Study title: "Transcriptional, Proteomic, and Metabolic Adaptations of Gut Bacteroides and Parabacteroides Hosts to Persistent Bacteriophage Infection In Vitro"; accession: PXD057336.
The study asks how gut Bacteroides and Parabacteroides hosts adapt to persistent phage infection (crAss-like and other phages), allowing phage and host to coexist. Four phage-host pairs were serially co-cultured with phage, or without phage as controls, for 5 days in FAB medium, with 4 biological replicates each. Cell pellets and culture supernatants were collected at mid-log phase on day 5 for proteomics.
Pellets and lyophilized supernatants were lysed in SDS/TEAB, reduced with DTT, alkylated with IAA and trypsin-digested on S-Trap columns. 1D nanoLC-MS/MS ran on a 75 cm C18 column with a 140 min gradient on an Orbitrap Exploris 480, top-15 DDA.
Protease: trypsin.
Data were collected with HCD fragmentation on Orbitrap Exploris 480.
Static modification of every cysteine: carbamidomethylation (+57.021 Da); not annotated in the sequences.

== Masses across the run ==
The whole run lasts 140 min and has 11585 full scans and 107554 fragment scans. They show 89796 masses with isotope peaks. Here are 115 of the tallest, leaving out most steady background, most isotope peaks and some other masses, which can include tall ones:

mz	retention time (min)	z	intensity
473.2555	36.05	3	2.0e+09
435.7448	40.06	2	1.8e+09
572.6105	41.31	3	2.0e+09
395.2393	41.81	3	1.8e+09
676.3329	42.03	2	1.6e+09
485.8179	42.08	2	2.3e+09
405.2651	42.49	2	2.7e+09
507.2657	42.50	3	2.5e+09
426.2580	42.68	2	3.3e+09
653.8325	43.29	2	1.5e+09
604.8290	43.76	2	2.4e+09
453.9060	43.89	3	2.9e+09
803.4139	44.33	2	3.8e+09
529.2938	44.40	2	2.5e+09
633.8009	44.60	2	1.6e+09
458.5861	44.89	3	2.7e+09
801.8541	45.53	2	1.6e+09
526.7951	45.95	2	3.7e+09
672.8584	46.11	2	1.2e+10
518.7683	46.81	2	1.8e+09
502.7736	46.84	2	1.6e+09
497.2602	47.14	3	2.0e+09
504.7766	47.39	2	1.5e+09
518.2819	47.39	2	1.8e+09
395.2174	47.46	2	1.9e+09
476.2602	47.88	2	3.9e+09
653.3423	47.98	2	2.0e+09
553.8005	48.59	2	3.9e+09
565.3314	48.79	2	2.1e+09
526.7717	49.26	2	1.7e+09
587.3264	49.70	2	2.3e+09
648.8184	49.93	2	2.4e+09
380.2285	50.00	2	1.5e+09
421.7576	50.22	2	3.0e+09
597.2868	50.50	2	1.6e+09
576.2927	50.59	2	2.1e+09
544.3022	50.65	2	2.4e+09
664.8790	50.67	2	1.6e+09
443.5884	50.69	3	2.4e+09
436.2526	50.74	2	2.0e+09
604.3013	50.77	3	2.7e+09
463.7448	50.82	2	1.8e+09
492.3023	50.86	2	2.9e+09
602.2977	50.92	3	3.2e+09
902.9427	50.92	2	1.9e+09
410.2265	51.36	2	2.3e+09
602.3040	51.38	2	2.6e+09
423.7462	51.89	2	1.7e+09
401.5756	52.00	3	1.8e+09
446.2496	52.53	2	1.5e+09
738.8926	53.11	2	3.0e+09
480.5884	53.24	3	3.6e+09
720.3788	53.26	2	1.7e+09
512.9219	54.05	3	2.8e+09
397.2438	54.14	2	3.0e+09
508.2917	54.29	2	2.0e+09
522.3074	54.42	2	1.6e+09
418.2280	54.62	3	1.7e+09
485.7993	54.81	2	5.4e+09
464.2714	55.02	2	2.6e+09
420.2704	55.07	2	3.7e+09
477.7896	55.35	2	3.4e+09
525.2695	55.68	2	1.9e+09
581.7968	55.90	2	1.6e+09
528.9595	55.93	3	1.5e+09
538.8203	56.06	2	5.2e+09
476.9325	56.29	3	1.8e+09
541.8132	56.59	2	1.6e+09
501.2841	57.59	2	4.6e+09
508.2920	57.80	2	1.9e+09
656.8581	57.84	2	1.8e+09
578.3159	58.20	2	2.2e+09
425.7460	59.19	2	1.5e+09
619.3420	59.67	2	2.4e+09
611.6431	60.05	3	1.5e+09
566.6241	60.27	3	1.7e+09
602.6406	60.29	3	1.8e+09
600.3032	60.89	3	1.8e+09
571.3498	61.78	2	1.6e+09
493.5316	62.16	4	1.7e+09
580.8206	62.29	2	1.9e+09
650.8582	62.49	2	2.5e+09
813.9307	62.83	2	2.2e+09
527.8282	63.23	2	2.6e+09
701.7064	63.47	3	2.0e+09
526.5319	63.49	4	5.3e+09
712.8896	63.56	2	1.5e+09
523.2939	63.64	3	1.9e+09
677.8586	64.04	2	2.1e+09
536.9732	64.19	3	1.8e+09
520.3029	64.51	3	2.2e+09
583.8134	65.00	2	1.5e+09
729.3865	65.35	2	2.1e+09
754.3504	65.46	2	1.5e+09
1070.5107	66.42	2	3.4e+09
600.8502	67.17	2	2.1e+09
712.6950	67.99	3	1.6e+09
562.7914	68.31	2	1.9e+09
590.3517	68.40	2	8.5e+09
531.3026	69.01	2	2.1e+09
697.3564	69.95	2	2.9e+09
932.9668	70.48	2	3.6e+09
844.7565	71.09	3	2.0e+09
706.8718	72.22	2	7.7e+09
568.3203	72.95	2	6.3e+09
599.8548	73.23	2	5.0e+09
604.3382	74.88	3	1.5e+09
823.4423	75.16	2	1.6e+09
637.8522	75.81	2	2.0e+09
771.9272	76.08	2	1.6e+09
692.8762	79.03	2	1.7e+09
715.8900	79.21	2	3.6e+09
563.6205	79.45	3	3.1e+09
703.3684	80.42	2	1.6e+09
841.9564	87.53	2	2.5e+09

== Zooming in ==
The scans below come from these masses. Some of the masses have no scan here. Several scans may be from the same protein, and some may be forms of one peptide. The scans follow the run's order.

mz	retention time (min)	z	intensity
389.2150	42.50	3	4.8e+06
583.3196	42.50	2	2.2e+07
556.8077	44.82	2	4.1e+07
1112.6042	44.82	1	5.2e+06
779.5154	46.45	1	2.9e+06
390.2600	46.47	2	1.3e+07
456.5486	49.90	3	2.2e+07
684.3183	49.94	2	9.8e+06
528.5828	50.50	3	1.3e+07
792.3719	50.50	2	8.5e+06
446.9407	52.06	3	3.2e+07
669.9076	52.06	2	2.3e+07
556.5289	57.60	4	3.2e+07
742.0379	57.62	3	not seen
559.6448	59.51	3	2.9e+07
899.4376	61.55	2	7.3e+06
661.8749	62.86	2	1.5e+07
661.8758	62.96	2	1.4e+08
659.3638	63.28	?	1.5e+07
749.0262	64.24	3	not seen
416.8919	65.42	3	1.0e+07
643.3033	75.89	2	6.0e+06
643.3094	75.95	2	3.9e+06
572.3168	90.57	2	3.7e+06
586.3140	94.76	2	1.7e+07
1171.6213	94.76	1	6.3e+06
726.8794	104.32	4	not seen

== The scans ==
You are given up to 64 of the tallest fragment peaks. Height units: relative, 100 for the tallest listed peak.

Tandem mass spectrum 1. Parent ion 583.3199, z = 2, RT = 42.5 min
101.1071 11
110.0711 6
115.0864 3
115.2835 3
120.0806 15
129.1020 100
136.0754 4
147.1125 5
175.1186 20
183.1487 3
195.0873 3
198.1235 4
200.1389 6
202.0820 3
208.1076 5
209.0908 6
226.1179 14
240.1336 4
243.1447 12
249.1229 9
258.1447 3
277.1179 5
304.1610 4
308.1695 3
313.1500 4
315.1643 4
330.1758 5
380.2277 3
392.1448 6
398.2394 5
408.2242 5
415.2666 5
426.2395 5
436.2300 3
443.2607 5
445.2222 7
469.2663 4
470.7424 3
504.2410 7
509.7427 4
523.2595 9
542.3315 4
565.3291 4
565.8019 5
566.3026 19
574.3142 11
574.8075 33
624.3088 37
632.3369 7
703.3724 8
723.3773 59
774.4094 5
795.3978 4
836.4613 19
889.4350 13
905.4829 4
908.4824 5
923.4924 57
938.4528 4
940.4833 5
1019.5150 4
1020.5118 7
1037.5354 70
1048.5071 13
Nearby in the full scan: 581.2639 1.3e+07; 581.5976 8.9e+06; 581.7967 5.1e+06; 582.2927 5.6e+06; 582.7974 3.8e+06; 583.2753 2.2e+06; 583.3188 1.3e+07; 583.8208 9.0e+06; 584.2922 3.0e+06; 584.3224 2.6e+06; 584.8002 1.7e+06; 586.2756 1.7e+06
Assignment: KNSIVTSFNR
Chance of being right: 0.99
Source protein: Aconitate hydratase A (DWX27_18960, A0AAQ0LLV8, Bacteroides intestinalis)
Interpreted peaks: a1+ 101.1071, F immonium 120.0806, y1+ 175.1186, internal-NS 202.0820, b2-NH3+ 226.1179, b2+ 243.1447, b3-NH3+ 313.1500, internal-NSI 315.1643, b3+ 330.1758, a4+ 415.2666, y3+ 436.2300, b4+ 443.2607, y4+ 523.2595, b5+ 542.3315, precursor-H2O++ 574.3142, precursor-NH3++ 574.8075, y5+ 624.3088, y6+ 723.3773, y7+ 836.4613, y8-H2O+ 905.4829, y8+ 923.4924, y9-NH3+ 1020.5118, y9+ 1037.5354

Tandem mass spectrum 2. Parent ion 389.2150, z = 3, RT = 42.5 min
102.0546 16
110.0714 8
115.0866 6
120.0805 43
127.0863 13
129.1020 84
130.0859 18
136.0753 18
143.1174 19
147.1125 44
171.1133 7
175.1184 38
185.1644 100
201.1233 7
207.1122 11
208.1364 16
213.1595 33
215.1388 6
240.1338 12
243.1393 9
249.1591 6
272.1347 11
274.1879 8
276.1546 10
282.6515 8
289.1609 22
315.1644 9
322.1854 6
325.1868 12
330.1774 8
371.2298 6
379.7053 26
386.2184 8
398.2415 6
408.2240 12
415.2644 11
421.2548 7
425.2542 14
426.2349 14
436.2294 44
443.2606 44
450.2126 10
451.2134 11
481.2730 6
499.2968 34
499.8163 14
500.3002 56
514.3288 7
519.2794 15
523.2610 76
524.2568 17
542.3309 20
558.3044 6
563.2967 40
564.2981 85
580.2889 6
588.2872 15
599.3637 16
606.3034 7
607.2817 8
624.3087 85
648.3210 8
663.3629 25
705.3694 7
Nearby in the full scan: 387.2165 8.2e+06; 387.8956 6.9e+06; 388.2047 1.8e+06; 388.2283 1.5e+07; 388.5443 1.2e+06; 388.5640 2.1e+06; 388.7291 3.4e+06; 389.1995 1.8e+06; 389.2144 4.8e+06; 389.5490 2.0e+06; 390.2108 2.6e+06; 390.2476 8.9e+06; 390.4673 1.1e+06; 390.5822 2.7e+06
Same neutral mass as scan 1, at another charge and at about the same time. Shared peaks include that scan's b3+, b4+, b5+, y1+, y3+, y4+ and y5+.
Assignment: KNSIVTSFNR
Chance of being right: 0.99
Source protein: Aconitate hydratase A (DWX27_18960, A0AAQ0LLV8, Bacteroides intestinalis)
Interpreted peaks: F immonium 120.0805, y1+ 175.1184, y2-NH3+ 272.1347, y2+ 289.1609, internal-NSI 315.1644, b3+ 330.1774, a4+ 415.2644, b4-H2O+ 425.2542, b4-NH3+ 426.2349, y3+ 436.2294, b4+ 443.2606, y4+ 523.2610, b5+ 542.3309, y5-H2O+ 606.3034, y5-NH3+ 607.2817, y5+ 624.3087, y6-H2O+ 705.3694

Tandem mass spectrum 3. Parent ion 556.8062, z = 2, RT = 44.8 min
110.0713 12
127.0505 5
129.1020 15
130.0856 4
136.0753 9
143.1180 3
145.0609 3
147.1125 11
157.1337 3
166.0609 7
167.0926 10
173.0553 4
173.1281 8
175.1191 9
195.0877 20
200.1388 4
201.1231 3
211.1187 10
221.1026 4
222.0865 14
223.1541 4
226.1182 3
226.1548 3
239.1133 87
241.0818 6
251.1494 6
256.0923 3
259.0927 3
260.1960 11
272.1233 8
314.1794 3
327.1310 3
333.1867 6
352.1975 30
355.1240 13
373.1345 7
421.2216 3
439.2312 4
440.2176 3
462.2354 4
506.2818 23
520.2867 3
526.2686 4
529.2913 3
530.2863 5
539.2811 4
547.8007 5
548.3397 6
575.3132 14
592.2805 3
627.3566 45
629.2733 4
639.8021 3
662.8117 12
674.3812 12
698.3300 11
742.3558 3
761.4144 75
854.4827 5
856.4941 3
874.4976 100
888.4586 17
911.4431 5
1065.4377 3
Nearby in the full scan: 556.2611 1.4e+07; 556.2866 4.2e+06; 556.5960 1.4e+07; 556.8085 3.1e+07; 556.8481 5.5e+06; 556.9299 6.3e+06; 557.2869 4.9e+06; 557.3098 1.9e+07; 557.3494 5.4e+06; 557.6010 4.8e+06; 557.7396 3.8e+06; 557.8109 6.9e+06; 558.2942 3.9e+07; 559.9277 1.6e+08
Assignment: THLSVLEASR
Chance of being right: 0.99
Source protein: Rpn family recombination-promoting nuclease/putative transposase (DWX27_13055, A0AAQ0LM32, Bacteroides intestinalis)
Interpreted peaks: H immonium 110.0713, internal-LS-CO 173.1281, y1+ 175.1191, internal-LS 201.1231, a2+ 211.1187, b2-H2O+ 221.1026, internal-HL-CO 223.1541, b2+ 239.1133, internal-HL 251.1494, y3+ 333.1867, b3+ 352.1975, b4-H2O+ 421.2216, b4+ 439.2312, y9++ 506.2818, b5-H2O+ 520.2867, precursor-H2O++ 547.8007, y5+ 575.3132, y6+ 674.3812, y7+ 761.4144, y8-H2O+ 856.4941, y8+ 874.4976

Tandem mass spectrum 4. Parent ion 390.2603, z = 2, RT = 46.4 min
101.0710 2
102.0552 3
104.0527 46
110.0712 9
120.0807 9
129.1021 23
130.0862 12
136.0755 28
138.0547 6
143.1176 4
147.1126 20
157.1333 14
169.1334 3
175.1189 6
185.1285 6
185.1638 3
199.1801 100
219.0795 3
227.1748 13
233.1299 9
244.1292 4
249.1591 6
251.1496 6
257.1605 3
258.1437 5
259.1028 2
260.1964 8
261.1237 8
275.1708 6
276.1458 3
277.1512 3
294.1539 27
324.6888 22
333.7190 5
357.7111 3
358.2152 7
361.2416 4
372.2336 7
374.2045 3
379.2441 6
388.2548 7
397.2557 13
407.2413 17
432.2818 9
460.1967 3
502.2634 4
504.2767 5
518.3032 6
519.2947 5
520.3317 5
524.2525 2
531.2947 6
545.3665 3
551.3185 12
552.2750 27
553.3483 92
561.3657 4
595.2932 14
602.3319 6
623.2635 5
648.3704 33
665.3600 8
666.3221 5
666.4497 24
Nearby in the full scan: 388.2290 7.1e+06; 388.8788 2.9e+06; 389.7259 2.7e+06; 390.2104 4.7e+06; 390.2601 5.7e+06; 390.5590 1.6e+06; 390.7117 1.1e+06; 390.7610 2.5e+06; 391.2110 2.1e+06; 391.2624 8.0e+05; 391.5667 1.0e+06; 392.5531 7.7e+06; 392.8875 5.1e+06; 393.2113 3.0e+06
Assignment: LIGVHLK
Chance of being right: 0.99
Source protein: Aconitate hydratase A (DWX27_18960, A0AAQ0LLV8, Bacteroides intestinalis)
Interpreted peaks: H immonium 110.0712, y1-H2O+ 129.1021, y1-NH3+ 130.0862, y1+ 147.1126, a2+ 199.1801, b2+ 227.1748, y2+ 260.1964, internal-GVH 294.1539, y6++ 333.7190, y3-H2O+ 379.2441, y3+ 397.2557, internal-IGVH 407.2413, y5+ 553.3483

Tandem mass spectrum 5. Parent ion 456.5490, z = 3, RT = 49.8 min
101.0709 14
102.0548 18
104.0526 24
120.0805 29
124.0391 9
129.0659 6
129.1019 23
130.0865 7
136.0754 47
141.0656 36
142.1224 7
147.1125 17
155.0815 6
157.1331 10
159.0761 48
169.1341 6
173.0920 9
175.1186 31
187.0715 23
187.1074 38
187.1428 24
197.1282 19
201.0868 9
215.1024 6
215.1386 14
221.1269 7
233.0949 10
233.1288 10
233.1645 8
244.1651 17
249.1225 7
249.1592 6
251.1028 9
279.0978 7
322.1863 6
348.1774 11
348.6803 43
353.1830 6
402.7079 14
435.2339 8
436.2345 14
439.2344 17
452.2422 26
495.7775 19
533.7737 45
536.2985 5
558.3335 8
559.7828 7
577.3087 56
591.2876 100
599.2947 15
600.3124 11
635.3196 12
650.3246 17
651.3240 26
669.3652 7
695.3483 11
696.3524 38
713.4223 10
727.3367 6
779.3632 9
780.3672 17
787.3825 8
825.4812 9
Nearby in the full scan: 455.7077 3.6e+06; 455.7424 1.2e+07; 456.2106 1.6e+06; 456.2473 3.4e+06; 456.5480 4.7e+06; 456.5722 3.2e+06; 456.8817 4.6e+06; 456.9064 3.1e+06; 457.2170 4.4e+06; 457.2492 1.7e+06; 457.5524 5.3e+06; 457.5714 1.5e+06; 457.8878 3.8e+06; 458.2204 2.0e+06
Assignment: GEDYVNFRPDR
Chance of being right: 0.99
Source protein: Aconitate hydratase A (DWX27_18960, A0AAQ0LLV8, Bacteroides intestinalis)
Interpreted peaks: E immonium 102.0548, F immonium 120.0805, Y immonium 136.0754, a2+ 159.0761, y1+ 175.1186, b2+ 187.0715, y6++ 402.7079, y7++ 452.2422, y8++ 533.7737, y9++ 591.2876, y6-NH3+ 787.3825

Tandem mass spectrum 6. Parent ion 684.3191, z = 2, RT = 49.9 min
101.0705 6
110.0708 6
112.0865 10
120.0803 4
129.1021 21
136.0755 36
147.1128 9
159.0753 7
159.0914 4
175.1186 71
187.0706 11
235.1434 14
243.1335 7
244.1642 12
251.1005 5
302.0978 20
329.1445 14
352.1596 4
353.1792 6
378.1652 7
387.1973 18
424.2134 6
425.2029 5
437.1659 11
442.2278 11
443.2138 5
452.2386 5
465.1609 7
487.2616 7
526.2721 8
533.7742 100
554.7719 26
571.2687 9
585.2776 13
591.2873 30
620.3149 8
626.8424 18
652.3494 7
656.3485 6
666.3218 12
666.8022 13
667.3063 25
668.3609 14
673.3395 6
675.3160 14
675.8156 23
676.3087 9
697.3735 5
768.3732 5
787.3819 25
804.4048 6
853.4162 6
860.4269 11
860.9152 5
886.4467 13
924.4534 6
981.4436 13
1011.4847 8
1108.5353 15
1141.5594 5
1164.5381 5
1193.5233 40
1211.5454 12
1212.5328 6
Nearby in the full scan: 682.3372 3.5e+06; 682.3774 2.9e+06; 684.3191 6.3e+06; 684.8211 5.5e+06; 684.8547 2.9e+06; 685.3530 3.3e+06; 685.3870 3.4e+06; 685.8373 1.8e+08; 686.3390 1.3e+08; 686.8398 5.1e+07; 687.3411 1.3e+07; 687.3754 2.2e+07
Same neutral mass as scan 5, at another charge and at about the same time. The peaks in common include scan 5's b2+, y1+, y7++, y8++ and y9++.
Assignment: GEDYVNFRPDR
Chance of being right: 0.99
Source protein: Aconitate hydratase A (DWX27_18960, A0AAQ0LLV8, Bacteroides intestinalis)
Interpreted peaks: R-NH3 immonium 112.0865, F immonium 120.0803, Y immonium 136.0755, a2+ 159.0753, y1+ 175.1186, b2+ 187.0706, b3+ 302.0978, internal-DYV 378.1652, y3+ 387.1973, a4+ 437.1659, y7++ 452.2386, b4+ 465.1609, y4-NH3+ 526.2721, y8++ 533.7742, y9++ 591.2873, y5-NH3+ 673.3395, precursor-H2O++ 675.3160, y6-NH3+ 787.3819, y6+ 804.4048, y7-NH3+ 886.4467, b8+ 981.4436, y9-NH3+ 1164.5381, b10+ 1193.5233

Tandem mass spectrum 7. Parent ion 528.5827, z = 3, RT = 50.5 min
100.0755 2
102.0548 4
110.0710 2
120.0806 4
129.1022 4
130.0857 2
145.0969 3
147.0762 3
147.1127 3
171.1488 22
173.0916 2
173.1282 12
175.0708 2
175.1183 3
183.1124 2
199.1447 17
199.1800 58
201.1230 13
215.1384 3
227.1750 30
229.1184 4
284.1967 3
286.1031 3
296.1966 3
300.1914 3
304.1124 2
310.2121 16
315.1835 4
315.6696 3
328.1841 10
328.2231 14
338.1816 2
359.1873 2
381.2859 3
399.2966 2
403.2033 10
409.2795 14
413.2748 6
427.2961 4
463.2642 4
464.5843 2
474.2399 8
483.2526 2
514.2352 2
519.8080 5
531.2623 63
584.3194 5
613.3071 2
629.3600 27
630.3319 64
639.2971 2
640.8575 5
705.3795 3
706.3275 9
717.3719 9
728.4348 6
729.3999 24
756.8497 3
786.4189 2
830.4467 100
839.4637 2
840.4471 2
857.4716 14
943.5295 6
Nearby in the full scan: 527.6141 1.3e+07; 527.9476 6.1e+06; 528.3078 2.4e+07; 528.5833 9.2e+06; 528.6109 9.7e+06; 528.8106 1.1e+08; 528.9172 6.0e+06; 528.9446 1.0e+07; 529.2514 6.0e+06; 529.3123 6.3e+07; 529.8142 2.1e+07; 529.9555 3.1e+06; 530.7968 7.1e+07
Assignment: ATAERDGMIDTFEK
Chance of being right: 0.90
Source protein: Aconitate hydratase A (DWX27_18960, A0AAQ0LLV8, Bacteroides intestinalis)
Interpreted peaks: E immonium 102.0548, F immonium 120.0806, y1-H2O+ 129.1022, y1-NH3+ 130.0857, a2+ 145.0969, y1+ 147.1127, b2+ 173.0916, y5+ 639.2971, y12++ 706.3275, y13++ 756.8497
Apparently also in the isolation window: IITVVGAGGNR, 2+, precursor 528.81. Ions: y1+ 175.1183, b2+ 227.1750, b3+ 328.2231, y4+ 403.2033, y5+ 474.2399, y6+ 531.2623, y7+ 630.3319, y8+ 729.3999, y9+ 830.4467, y10+ 943.5295

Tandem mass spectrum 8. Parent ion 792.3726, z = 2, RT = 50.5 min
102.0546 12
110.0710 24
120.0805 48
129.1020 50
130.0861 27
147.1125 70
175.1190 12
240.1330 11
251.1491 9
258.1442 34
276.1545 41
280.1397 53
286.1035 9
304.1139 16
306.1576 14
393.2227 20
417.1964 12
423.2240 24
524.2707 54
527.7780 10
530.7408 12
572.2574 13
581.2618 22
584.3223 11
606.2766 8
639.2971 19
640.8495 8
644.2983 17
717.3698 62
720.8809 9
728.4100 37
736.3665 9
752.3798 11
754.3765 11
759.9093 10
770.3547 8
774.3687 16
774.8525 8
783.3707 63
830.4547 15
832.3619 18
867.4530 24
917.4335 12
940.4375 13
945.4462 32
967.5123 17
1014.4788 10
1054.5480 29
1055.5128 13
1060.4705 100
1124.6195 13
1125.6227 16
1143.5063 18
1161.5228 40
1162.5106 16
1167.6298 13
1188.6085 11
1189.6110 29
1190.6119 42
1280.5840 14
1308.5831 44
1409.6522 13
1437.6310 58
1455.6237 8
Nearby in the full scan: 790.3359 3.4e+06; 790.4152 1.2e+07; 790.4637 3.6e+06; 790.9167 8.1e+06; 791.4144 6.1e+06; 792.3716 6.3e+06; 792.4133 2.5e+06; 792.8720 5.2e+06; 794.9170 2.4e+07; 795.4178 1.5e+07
Assignment: ATAERDGMIDTFEK
Chance of being right: 0.98
Source protein: Aconitate hydratase A (DWX27_18960, A0AAQ0LLV8, Bacteroides intestinalis)
Interpreted peaks: E immonium 102.0546, F immonium 120.0805, y1-H2O+ 129.1020, y1-NH3+ 130.0861, y1+ 147.1125, y2-H2O+ 258.1442, y2+ 276.1545, y3+ 423.2240, y4+ 524.2707, b10++ 530.7408, b11-H2O++ 572.2574, b11++ 581.2618, y5+ 639.2971, b6+ 644.2983, y6+ 752.3798, precursor-H2O++ 783.3707, b8+ 832.3619, y8+ 940.4375, b9+ 945.4462, b10+ 1060.4705, b11-H2O+ 1143.5063, b11+ 1161.5228, a12+ 1280.5840, b12+ 1308.5831, b13+ 1437.6310
Apparently also in the isolation window: SSEILSHIPKGEMR, 2+, precursor 792.41. Ions: y1+ 175.1190, b3+ 304.1139, y2+ 306.1576, b4+ 417.1964, y6+ 717.3698, b7+ 754.3765, y7+ 830.4547, b8+ 867.4530, y8+ 967.5123, y9+ 1054.5480, y10+ 1167.6298

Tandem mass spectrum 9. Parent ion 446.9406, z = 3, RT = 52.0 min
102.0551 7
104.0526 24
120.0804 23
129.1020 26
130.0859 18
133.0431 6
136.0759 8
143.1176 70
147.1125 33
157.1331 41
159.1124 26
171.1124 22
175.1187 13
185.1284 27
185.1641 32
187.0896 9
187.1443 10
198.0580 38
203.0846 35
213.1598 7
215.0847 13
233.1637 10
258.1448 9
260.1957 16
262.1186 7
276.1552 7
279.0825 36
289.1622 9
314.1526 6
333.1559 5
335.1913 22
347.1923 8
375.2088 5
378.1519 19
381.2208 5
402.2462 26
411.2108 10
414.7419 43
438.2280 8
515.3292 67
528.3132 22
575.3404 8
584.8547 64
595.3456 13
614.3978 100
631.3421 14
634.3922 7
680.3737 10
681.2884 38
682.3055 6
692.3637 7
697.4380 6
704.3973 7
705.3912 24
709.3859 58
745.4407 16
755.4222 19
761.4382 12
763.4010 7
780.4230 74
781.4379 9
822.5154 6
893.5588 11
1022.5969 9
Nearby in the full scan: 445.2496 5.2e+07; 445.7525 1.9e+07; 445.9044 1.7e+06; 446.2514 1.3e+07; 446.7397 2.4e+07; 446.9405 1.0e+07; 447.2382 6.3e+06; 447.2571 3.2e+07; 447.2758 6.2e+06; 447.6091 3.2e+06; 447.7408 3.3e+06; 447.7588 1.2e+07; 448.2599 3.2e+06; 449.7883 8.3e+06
Assignment: AVLQRPLTLAEK
Chance of being right: 0.99
Source protein: Aconitate hydratase A (DWX27_18960, A0AAQ0LLV8, Bacteroides intestinalis)
Interpreted peaks: E immonium 102.0551, y1-H2O+ 129.1020, y1-NH3+ 130.0859, a2+ 143.1176, y1+ 147.1125, b2+ 171.1124, y2-H2O+ 258.1448, y2+ 276.1552, y3+ 347.1923, y9++ 528.3132, y10++ 584.8547, y11++ 634.3922
Apparently also in the isolation window: M(ox)MVILNR, 2+, precursor 446.74. Ions: y1+ 175.1187, b2+ 279.0825, y2+ 289.1622, b3+ 378.1519, y3+ 402.2462, y4+ 515.3292, y5+ 614.3978, y6+ 745.4407

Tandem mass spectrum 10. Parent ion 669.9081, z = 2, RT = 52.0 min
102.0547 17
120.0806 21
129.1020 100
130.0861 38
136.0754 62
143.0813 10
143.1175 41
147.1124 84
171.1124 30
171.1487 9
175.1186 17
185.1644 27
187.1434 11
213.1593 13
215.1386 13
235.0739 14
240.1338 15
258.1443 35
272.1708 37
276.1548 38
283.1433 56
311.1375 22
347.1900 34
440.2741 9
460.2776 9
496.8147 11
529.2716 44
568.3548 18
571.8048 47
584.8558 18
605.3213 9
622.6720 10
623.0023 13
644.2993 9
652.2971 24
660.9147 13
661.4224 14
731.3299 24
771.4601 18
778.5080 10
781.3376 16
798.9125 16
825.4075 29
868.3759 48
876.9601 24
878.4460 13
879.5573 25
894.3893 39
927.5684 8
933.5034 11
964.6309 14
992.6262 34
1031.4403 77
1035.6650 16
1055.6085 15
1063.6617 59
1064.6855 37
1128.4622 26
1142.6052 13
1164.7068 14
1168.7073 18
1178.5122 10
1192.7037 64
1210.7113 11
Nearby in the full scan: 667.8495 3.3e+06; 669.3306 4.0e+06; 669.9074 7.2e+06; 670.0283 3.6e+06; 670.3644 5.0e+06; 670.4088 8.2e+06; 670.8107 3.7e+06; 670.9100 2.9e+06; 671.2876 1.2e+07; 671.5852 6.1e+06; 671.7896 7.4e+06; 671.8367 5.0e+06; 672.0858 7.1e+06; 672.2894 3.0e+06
The same neutral mass as scan 9, in a different charge state and at about the same time. Shared peaks include that scan's b2+, y1+, y2+, y3+ and y10++.
Assignment: AVLQRPLTLAEK
Chance of being right: 0.99
Source protein: Aconitate hydratase A (DWX27_18960, A0AAQ0LLV8, Bacteroides intestinalis)
Interpreted peaks: E immonium 102.0547, y1-H2O+ 129.1020, y1-NH3+ 130.0861, a2+ 143.1175, y1+ 147.1124, b2+ 171.1124, y2-H2O+ 258.1443, y2+ 276.1548, y3+ 347.1900, b8++ 440.2741, y4+ 460.2776, b9++ 496.8147, b5+ 568.3548, y10++ 584.8558, y7+ 771.4601, y8+ 927.5684, a9+ 964.6309, b9+ 992.6262, a10+ 1035.6650, y9+ 1055.6085, b10+ 1063.6617, a11+ 1164.7068, y10+ 1168.7073, b11+ 1192.7037
Apparently also in the isolation window: VLSM(ox)YSDPEQR, 2+, precursor 670.81. Ions: y1+ 175.1186, b2+ 213.1593, y4+ 529.2716, y5+ 644.2993, y6+ 731.3299, y7+ 894.3893, y9+ 1128.4622

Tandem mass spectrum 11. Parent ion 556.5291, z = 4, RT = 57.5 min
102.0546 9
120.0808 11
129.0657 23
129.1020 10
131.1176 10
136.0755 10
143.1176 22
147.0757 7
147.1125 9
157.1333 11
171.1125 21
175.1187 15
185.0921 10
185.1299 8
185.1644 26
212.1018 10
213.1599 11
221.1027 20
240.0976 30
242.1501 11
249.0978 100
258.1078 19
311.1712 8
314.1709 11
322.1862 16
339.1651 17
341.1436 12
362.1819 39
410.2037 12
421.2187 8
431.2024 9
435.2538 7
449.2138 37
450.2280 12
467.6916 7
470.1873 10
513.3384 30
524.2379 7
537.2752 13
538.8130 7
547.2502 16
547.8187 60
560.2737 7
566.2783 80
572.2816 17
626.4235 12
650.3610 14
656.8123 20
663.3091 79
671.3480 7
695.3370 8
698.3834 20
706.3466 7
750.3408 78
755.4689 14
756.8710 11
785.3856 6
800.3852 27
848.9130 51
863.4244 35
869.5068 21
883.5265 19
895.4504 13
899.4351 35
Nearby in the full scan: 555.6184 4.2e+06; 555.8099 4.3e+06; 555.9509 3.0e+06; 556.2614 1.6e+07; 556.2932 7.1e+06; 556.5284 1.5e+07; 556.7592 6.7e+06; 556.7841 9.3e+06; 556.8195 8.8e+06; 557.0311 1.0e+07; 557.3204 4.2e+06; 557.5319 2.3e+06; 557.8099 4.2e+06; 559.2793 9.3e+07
Assignment: EQVAVPSTVHCDHLIQAYR
Chance of being right: 0.99
Source protein: Aconitate hydratase A (DWX27_18960, A0AAQ0LLV8, Bacteroides intestinalis)
Interpreted peaks: a1+ 102.0546, Y immonium 136.0755, y1+ 175.1187, b2-H2O+ 240.0976, b2+ 258.1078, b3-H2O+ 339.1651, b4-H2O+ 410.2037, y4+ 537.2752, y14+++ 566.2783, y5+ 650.3610, y10++ 656.8123, y11++ 706.3466, y12++ 756.8710, y13++ 800.3852, y14++ 848.9130, b16-NH3++ 899.4351
Apparently also in the isolation window: QTGAEIPLGVK, 2+, precursor 556.82. Ions: y1+ 147.1125, y5+ 513.3384, y6+ 626.4235, y7+ 755.4689, y9+ 883.5265

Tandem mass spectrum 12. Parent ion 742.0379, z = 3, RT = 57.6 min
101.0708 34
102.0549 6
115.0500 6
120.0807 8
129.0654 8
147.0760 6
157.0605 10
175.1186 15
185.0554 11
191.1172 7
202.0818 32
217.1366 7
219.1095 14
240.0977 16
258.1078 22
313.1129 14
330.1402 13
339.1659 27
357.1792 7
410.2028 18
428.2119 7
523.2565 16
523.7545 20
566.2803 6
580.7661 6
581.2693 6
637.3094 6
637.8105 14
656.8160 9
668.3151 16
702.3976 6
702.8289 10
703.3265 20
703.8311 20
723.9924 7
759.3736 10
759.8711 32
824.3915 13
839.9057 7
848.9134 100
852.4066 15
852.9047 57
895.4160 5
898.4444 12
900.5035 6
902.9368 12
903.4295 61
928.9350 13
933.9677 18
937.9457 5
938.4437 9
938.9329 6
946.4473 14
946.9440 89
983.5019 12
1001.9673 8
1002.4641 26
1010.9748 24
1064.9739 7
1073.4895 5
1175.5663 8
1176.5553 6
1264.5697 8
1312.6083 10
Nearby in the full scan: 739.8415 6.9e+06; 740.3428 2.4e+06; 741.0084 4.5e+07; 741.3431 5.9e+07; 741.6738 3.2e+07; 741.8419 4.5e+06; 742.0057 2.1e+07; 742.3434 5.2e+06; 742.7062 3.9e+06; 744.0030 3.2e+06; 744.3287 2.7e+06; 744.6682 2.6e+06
Assignment: EQVAVPSTVHCDHLIQAYR picked at isotope +1
Chance of being right: 0.90
Source protein: Aconitate hydratase A (DWX27_18960, A0AAQ0LLV8, Bacteroides intestinalis)
Interpreted peaks: Q immonium 101.0708, a1+ 102.0549, y1+ 175.1186, b2-H2O+ 240.0977, b2+ 258.1078, b3-H2O+ 339.1659, b3+ 357.1792, b4-H2O+ 410.2028, b4+ 428.2119, y10++ 656.8160, y14-H2O++ 839.9057, y14++ 848.9134, y15++ 898.4444, y7+ 900.5035, y16++ 933.9677, y17++ 983.5019, y9+ 1175.5663, y10+ 1312.6083

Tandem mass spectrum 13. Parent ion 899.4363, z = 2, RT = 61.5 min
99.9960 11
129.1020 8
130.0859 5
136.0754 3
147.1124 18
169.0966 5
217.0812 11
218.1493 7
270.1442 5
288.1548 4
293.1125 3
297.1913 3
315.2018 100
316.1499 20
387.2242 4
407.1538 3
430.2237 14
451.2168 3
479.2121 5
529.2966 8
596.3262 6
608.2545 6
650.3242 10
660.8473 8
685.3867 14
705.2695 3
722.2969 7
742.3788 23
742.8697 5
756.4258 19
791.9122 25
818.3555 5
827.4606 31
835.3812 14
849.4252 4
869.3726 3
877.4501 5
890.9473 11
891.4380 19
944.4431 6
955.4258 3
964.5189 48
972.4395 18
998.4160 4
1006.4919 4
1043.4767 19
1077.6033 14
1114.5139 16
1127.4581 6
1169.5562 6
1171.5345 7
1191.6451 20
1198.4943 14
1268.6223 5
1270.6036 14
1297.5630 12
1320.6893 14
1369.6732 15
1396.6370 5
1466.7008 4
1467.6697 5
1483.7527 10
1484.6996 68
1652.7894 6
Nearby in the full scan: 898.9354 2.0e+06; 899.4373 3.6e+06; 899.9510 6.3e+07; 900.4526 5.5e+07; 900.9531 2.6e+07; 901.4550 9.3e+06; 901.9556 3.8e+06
Assignment: ISSIVVAEENYGEGSSR picked at isotope +1
Chance of being right: 0.90
Source protein: Aconitate hydratase A (DWX27_18960, A0AAQ0LLV8, Bacteroides intestinalis)
Interpreted peaks: Y immonium 136.0754, b3-H2O+ 270.1442, b3+ 288.1548, y8+ 869.3726, y9+ 998.4160, y10+ 1127.4581, y11+ 1198.4943, y12+ 1297.5630, y13+ 1396.6370

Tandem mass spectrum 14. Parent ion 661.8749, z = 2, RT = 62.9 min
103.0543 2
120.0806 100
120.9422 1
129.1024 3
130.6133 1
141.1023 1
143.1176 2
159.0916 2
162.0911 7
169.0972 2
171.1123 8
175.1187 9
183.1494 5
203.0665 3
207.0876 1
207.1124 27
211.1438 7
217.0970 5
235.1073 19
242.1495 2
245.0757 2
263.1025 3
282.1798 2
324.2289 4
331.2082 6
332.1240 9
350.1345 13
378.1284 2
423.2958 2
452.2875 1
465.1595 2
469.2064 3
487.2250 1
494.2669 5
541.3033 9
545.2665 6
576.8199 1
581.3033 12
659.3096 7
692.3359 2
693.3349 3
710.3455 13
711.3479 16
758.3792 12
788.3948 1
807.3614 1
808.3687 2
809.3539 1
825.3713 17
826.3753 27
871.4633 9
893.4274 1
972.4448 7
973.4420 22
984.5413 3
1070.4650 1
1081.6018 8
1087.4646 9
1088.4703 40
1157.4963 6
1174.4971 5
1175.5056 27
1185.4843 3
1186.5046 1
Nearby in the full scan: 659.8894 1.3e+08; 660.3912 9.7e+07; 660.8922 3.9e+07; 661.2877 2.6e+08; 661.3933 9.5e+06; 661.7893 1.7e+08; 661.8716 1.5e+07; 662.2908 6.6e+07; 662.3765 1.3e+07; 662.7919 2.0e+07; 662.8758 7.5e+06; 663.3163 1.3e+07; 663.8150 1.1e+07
Assignment: VAAPLIVNPGSER
Chance of being right: 0.90
Source protein: Aconitate hydratase A (DWX27_18960, A0AAQ0LLV8, Bacteroides intestinalis)
Interpreted peaks: a2+ 143.1176, b2+ 171.1123, y1+ 175.1187, b3+ 242.1495, b5+ 452.2875, y10++ 541.3033, y5+ 545.2665, y11++ 576.8199, y6+ 659.3096, y7+ 758.3792, y8+ 871.4633, y9+ 984.5413, y10+ 1081.6018
Apparently also in the isolation window: FSDFDESYGVR, 2+, precursor 661.29. Ions: b2+ 235.1073, y3+ 331.2082, b3+ 350.1345, y5+ 581.3033, y6+ 710.3455, y7+ 825.3713, y8+ 972.4448, y9+ 1087.4646, y10+ 1174.4971

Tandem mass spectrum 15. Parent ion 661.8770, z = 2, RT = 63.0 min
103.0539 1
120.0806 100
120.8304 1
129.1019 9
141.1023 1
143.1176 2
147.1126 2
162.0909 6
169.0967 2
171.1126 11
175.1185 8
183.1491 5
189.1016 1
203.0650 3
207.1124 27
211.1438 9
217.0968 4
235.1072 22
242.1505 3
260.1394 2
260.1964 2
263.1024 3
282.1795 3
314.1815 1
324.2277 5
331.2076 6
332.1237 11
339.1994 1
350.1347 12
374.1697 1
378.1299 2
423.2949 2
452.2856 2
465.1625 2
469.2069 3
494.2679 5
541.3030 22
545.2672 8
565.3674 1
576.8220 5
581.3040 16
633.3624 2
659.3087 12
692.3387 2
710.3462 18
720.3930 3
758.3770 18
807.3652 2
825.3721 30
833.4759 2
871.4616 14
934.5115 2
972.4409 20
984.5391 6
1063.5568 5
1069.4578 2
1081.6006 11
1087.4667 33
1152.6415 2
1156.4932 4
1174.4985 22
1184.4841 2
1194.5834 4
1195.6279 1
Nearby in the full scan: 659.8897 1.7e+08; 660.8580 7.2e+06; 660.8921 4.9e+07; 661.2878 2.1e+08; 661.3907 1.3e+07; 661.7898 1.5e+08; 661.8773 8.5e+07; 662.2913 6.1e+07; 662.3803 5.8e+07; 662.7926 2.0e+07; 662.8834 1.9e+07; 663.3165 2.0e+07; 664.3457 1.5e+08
Same precursor as scan 14 and at about the same time. Shared peaks include scan 14's y5+, y6+, y7+, y8+, y9+, y10+, y10++ and y11++.
Assignment: VAAPLIVNPGSER
Chance of being right: 0.99
Source protein: Aconitate hydratase A (DWX27_18960, A0AAQ0LLV8, Bacteroides intestinalis)
Interpreted peaks: a2+ 143.1176, b2+ 171.1126, y1+ 175.1185, b3+ 242.1505, internal-APL 282.1795, internal-PLI 324.2277, b4+ 339.1994, y3-NH3+ 374.1697, internal-PLIV 423.2949, b5+ 452.2856, y10++ 541.3030, y5+ 545.2672, b6+ 565.3674, y11++ 576.8220, y6+ 659.3087, y7+ 758.3770, y8+ 871.4616, y9+ 984.5391, y10+ 1081.6006, y11+ 1152.6415
Apparently also in the isolation window: FSDFDESYGVR, 2+, precursor 661.29. Ions: b2+ 235.1072, y3+ 331.2076, b3+ 350.1347, y4+ 494.2679, y5+ 581.3040, y6+ 710.3462, y7+ 825.3721, y8+ 972.4409, y9+ 1087.4667, y10+ 1174.4985

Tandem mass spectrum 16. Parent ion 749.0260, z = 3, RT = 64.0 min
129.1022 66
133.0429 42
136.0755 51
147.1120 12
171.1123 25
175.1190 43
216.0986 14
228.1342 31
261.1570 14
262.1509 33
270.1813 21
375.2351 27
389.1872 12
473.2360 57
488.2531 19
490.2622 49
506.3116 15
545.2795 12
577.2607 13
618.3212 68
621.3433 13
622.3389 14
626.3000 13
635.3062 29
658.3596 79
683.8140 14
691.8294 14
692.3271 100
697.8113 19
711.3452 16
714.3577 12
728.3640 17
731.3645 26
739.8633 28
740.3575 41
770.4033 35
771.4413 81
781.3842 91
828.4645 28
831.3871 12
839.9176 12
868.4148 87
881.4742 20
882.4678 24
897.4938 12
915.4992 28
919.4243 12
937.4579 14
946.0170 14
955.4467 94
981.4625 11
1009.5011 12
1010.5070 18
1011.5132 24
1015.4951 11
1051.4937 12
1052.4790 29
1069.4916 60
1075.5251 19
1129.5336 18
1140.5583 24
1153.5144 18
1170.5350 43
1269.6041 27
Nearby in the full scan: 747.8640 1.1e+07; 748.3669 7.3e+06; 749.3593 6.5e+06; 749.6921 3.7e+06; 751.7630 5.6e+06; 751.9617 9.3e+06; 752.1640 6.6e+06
Assignment: KMEVGLIGSCTNSSYQDLSR
Chance of being right: 0.99
Source protein: Aconitate hydratase A (DWX27_18960, A0AAQ0LLV8, Bacteroides intestinalis)
Interpreted peaks: C(cam) immonium 133.0429, Y immonium 136.0755, internal-GL 171.1123, y1+ 175.1190, internal-TN 216.0986, y2+ 262.1509, internal-VGL 270.1813, y3+ 375.2351, b3+ 389.1872, y4-NH3+ 473.2360, b4+ 488.2531, y4+ 490.2622, b5+ 545.2795, y10-NH3++ 577.2607, y5+ 618.3212, b6+ 658.3596, b7+ 771.4413, y6+ 781.3842, b8+ 828.4645, y7+ 868.4148, b9-H2O+ 897.4938, b9+ 915.4992, y8+ 955.4467, y9+ 1069.4916, b10+ 1075.5251, y10-NH3+ 1153.5144, y10+ 1170.5350

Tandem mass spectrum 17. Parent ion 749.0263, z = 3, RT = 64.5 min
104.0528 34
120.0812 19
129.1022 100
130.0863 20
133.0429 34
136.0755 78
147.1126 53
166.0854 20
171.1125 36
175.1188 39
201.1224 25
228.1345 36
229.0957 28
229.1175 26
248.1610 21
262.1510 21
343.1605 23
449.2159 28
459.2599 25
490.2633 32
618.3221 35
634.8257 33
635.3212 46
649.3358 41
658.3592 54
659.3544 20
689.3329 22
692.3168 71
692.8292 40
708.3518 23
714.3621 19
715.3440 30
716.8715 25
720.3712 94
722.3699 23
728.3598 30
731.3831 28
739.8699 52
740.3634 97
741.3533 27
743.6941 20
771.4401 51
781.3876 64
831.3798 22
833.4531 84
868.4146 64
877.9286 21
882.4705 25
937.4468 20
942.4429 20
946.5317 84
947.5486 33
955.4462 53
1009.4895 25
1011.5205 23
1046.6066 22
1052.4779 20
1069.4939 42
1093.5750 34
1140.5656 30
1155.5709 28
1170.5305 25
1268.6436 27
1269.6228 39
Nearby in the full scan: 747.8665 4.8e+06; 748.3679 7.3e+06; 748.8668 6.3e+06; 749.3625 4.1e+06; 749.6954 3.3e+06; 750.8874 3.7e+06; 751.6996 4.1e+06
The same precursor as scan 16 and at about the same time. The peaks in common include that scan's y2+, y4+, y5+, y6+, y7+, y8+, y9+ and y10+.
Assignment: KMEVGLIGSCTNSSYQDLSR
Chance of being right: 0.99
Source protein: Aconitate hydratase A (DWX27_18960, A0AAQ0LLV8, Bacteroides intestinalis)
Interpreted peaks: M immonium 104.0528, C(cam) immonium 133.0429, Y immonium 136.0755, y1+ 175.1188, y2+ 262.1510, y4+ 490.2633, y5+ 618.3221, b6+ 658.3592, b13++ 689.3329, b7+ 771.4401, y6+ 781.3876, y7+ 868.4146, y8-H2O+ 937.4468, y8+ 955.4462, y9-NH3+ 1052.4779, y9+ 1069.4939, y10+ 1170.5305

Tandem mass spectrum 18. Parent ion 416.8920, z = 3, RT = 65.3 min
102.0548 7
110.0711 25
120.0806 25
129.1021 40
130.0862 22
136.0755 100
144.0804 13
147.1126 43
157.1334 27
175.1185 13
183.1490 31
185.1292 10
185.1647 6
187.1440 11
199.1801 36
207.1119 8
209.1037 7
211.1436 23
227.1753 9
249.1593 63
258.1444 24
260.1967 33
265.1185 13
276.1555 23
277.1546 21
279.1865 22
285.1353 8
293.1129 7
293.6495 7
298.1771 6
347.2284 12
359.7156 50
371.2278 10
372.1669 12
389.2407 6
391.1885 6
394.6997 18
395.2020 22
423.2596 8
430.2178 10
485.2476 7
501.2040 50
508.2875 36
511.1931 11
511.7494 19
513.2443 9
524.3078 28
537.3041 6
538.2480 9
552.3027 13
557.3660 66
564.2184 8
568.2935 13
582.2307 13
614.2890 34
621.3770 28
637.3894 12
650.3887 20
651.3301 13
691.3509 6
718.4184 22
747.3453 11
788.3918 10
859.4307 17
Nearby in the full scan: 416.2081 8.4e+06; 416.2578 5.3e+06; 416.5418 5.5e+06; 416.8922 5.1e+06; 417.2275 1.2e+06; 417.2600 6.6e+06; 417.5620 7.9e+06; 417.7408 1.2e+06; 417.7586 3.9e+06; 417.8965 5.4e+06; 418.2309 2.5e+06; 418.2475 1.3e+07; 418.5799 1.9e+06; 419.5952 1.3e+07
Assignment: ILYAHLFDEK
Chance of being right: 0.99
Source protein: Aconitate hydratase A (DWX27_18960, A0AAQ0LLV8, Bacteroides intestinalis)
Interpreted peaks: E immonium 102.0548, H immonium 110.0711, F immonium 120.0806, y1-H2O+ 129.1021, y1-NH3+ 130.0862, Y immonium 136.0755, y1+ 147.1126, a2+ 199.1801, b2+ 227.1753, y2-H2O+ 258.1444, y2+ 276.1555, internal-YAH 372.1669, y6++ 394.6997, y7++ 430.2178, internal-LYAH 485.2476, y8++ 511.7494, internal-HLFD 513.2443, y4+ 538.2480, y9++ 568.2935, y5+ 651.3301, y6+ 788.3918, y7+ 859.4307

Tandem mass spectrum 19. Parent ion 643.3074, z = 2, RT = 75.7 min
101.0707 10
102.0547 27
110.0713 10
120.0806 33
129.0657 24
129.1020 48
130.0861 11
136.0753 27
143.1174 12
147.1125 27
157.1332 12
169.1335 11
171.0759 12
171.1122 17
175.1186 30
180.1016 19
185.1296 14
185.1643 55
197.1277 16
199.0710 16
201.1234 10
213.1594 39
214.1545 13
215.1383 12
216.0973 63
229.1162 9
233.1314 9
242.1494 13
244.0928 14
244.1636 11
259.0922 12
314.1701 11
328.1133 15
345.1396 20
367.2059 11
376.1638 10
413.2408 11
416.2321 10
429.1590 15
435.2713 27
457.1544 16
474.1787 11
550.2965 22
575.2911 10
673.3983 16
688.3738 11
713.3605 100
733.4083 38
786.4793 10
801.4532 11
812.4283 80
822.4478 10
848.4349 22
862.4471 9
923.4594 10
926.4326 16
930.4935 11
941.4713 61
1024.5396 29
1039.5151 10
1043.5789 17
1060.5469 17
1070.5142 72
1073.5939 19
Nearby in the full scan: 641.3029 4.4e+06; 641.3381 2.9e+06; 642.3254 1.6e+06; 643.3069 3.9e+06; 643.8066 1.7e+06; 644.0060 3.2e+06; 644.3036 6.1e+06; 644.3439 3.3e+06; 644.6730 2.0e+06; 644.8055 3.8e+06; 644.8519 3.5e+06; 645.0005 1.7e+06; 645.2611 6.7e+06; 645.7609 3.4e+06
Assignment: TNEEVYDFLR
Chance of being right: 0.99
Source protein: Aconitate hydratase A (DWX27_18960, A0AAQ0LLV8, Bacteroides intestinalis)
Interpreted peaks: E immonium 102.0547, F immonium 120.0806, Y immonium 136.0753, y1+ 175.1186, b2-NH3+ 199.0710, internal-EV-CO 201.1234, b2+ 216.0973, internal-EV 229.1162, internal-NE 244.0928, internal-EE 259.0922, b3-NH3+ 328.1133, b3+ 345.1396, y3+ 435.2713, b4-NH3+ 457.1544, b4+ 474.1787, y4+ 550.2965, y5+ 713.3605, y6+ 812.4283, y7-H2O+ 923.4594, y7+ 941.4713, y8+ 1070.5142
Apparently also in the isolation window: LAEVIQEEGIDPTSTSLK, 3+, precursor 644.01. Ions: y1+ 147.1125, b2+ 185.1296, b3+ 314.1701, b4+ 413.2408, y7+ 733.4083, y8+ 848.4349

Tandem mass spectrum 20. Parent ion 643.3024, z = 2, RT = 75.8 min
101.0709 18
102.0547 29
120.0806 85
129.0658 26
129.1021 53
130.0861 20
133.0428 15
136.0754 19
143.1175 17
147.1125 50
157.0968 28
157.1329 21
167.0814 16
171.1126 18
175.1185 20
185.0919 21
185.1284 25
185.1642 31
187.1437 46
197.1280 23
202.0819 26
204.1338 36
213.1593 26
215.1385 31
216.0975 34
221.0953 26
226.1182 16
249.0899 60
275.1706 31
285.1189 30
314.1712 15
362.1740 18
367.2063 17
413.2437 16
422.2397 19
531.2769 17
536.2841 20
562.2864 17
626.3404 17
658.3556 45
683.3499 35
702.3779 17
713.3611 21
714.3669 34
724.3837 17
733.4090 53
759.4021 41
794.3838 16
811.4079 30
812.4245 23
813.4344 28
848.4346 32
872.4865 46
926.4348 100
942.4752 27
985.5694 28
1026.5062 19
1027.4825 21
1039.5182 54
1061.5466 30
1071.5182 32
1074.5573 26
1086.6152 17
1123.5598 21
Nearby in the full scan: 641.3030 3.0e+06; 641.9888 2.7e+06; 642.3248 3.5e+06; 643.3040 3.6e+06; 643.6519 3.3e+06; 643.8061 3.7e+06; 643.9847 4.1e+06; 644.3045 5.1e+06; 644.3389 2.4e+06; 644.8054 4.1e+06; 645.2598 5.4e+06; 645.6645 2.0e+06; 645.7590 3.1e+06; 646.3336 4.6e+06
Same precursor as scan 19 and at about the same time. Recurring here: that scan's b2+, y1+, y5+ and y6+.
Assignment: TNEEVYDFLR
Chance of being right: 0.90
Source protein: Aconitate hydratase A (DWX27_18960, A0AAQ0LLV8, Bacteroides intestinalis)
Interpreted peaks: E immonium 102.0547, F immonium 120.0806, Y immonium 136.0754, y1+ 175.1185, b2+ 216.0975, y5+ 713.3611, y6+ 812.4245

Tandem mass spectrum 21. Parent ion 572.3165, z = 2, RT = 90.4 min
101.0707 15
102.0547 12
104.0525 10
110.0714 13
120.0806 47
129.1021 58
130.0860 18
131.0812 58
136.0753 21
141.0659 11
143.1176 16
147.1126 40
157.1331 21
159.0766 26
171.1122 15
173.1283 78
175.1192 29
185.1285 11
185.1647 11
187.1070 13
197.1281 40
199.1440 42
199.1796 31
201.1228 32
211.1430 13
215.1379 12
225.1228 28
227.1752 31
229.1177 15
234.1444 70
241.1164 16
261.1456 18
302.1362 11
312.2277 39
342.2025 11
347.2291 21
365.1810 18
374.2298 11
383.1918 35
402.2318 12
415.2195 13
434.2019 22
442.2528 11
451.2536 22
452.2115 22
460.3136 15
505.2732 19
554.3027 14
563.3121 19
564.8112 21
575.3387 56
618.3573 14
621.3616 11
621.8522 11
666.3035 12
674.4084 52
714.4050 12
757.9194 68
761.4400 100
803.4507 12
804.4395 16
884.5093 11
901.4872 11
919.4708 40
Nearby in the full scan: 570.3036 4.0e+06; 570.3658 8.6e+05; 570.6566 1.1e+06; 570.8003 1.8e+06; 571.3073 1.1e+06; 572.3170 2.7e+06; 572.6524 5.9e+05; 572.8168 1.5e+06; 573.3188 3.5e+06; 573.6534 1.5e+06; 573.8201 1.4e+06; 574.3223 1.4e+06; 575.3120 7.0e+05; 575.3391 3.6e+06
Assignment: (pyro)-QLGTSVDLISK
Chance of being right: 0.99
Source protein: Rpn family recombination-promoting nuclease/putative transposase (DWX27_13055, A0AAQ0LM32, Bacteroides intestinalis)
Interpreted peaks: Q immonium 101.0707, y1-H2O+ 129.1021, y1-NH3+ 130.0860, y1+ 147.1126, a2+ 197.1281, b2+ 225.1228, y2+ 234.1444, internal-SVD 302.1362, internal-DLI 342.2025, y3+ 347.2291, b4-H2O+ 365.1810, b4+ 383.1918, internal-SVDL 415.2195, y9-H2O++ 451.2536, b5-H2O+ 452.2115, y4+ 460.3136, precursor-H2O++ 563.3121, y5+ 575.3387, b7-H2O+ 666.3035, y6+ 674.4084, y7+ 761.4400

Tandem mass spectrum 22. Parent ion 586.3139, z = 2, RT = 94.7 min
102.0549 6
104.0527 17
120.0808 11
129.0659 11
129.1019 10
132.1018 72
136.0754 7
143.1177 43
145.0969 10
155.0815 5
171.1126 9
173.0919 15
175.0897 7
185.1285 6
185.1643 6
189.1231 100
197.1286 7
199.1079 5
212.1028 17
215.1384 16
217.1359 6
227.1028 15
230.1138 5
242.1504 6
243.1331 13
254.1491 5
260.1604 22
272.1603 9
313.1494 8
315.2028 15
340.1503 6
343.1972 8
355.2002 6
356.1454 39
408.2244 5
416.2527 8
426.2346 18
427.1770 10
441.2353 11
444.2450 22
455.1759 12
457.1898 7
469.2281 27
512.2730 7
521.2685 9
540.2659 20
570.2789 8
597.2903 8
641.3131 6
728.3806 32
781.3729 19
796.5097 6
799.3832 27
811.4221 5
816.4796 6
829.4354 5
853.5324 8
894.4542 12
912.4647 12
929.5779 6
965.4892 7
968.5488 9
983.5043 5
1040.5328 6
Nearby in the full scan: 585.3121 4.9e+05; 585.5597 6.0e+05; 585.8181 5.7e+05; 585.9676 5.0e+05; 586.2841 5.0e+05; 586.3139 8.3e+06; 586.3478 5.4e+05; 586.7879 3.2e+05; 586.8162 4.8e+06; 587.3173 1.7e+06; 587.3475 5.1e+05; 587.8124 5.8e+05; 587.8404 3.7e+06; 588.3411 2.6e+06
Assignment: ATGLTPEEIAGL
Chance of being right: 0.99
Source protein: Rpn family recombination-promoting nuclease/putative transposase (DWX27_13055, A0AAQ0LM32, Bacteroides intestinalis)
Interpreted peaks: E immonium 102.0549, internal-AG 129.0659, y1+ 132.1018, a2+ 145.0969, b2-H2O+ 155.0815, y2-H2O+ 171.1126, b2+ 173.0919, internal-IA 185.1285, y2+ 189.1231, internal-LT-H2O 197.1286, internal-TP 199.1079, b3-H2O+ 212.1028, internal-LT 215.1384, internal-PE 227.1028, b3+ 230.1138, y3-H2O+ 242.1504, internal-EI 243.1331, internal-TGL-H2O 254.1491, y3+ 260.1604, internal-TGL 272.1603, a4+ 315.2028, b4+ 343.1972, internal-PEE 356.1454, a5+ 416.2527, b5-H2O+ 426.2346, internal-LTPE 441.2353, b5+ 444.2450, internal-TPEE 457.1898, internal-PEEI 469.2281, internal-PEEIA 540.2659, internal-PEEIAG 597.2903, y7+ 728.3806, b8-H2O+ 781.3729, b8+ 799.3832, y8-H2O+ 811.4221, y8+ 829.4354, b9-H2O+ 894.4542, b9+ 912.4647, b10-H2O+ 965.4892, b10+ 983.5043, b11+ 1040.5328

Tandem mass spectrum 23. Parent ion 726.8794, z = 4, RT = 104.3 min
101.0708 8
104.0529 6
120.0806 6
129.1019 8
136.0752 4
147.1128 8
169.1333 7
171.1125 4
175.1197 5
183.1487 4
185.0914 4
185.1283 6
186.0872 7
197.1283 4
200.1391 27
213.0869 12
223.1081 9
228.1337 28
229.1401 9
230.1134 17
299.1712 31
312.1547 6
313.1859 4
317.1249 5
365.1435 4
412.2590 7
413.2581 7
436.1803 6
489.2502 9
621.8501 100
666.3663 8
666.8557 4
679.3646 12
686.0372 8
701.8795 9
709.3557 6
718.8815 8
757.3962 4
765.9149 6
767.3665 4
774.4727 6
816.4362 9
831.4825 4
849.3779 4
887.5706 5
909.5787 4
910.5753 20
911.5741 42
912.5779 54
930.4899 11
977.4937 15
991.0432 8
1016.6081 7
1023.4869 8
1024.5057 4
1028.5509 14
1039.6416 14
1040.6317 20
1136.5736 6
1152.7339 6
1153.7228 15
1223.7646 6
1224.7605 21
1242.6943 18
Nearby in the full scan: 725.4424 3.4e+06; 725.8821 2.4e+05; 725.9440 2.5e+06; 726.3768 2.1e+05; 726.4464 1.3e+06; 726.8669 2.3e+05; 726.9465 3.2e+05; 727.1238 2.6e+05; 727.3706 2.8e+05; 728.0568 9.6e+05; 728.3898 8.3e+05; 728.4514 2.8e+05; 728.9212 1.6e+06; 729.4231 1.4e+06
Assignment: unassigned

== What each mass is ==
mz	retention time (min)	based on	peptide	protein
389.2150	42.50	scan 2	KNSIVTSFNR	Aconitate hydratase A (A0AAQ0LLV8)
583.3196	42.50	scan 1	KNSIVTSFNR	Aconitate hydratase A (A0AAQ0LLV8)
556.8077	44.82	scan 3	THLSVLEASR	Rpn family recombination-promoting nuclease/putative transposase (A0AAQ0LM32)
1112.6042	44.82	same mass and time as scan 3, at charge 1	THLSVLEASR	Rpn family recombination-promoting nuclease/putative transposase (A0AAQ0LM32)
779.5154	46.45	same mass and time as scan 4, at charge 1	LIGVHLK	Aconitate hydratase A (A0AAQ0LLV8)
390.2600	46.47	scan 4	LIGVHLK	Aconitate hydratase A (A0AAQ0LLV8)
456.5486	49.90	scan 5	GEDYVNFRPDR	Aconitate hydratase A (A0AAQ0LLV8)
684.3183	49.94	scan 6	GEDYVNFRPDR	Aconitate hydratase A (A0AAQ0LLV8)
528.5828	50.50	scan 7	ATAERDGMIDTFEK	Aconitate hydratase A (A0AAQ0LLV8)
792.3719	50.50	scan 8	ATAERDGMIDTFEK	Aconitate hydratase A (A0AAQ0LLV8)
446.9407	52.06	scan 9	AVLQRPLTLAEK	Aconitate hydratase A (A0AAQ0LLV8)
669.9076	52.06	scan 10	AVLQRPLTLAEK	Aconitate hydratase A (A0AAQ0LLV8)
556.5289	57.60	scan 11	EQVAVPSTVHCDHLIQAYR	Aconitate hydratase A (A0AAQ0LLV8)
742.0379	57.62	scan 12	EQVAVPSTVHCDHLIQAYR picked at isotope +1	Aconitate hydratase A (A0AAQ0LLV8)
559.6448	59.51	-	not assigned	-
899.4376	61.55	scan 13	ISSIVVAEENYGEGSSR picked at isotope +1	Aconitate hydratase A (A0AAQ0LLV8)
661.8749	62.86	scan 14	VAAPLIVNPGSER	Aconitate hydratase A (A0AAQ0LLV8)
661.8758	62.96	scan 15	VAAPLIVNPGSER	Aconitate hydratase A (A0AAQ0LLV8)
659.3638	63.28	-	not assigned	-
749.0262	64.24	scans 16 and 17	KMEVGLIGSCTNSSYQDLSR	Aconitate hydratase A (A0AAQ0LLV8)
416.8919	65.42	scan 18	ILYAHLFDEK	Aconitate hydratase A (A0AAQ0LLV8)
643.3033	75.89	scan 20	TNEEVYDFLR	Aconitate hydratase A (A0AAQ0LLV8)
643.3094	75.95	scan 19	TNEEVYDFLR	Aconitate hydratase A (A0AAQ0LLV8)
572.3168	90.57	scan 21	(pyro)-QLGTSVDLISK	Rpn family recombination-promoting nuclease/putative transposase (A0AAQ0LM32)
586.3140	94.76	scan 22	ATGLTPEEIAGL	Rpn family recombination-promoting nuclease/putative transposase (A0AAQ0LM32)
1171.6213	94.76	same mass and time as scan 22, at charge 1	ATGLTPEEIAGL	Rpn family recombination-promoting nuclease/putative transposase (A0AAQ0LM32)
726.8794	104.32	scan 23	not assigned	-

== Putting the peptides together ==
- Scans 1, 2, 4, 5, 6, 7, 8, 9, 10, 11, 12, 13, 14, 15, 16, 17, 18, 19 and 20: 11 peptides of Aconitate hydratase A (DWX27_18960, A0AAQ0LLV8, Bacteroides intestinalis). These scans cover residues 24-45, 53-63, 84-102, 114-123, 197-203, 350-369, 384-396, 399-412, 439-448 and 627-643 of its 747 residues.
- Scans 3, 21 and 22: 3 peptides of Rpn family recombination-promoting nuclease/putative transposase (DWX27_13055, A0AAQ0LM32, Bacteroides intestinalis). These scans cover residues 224-233 and 278-300 of its 300 residues.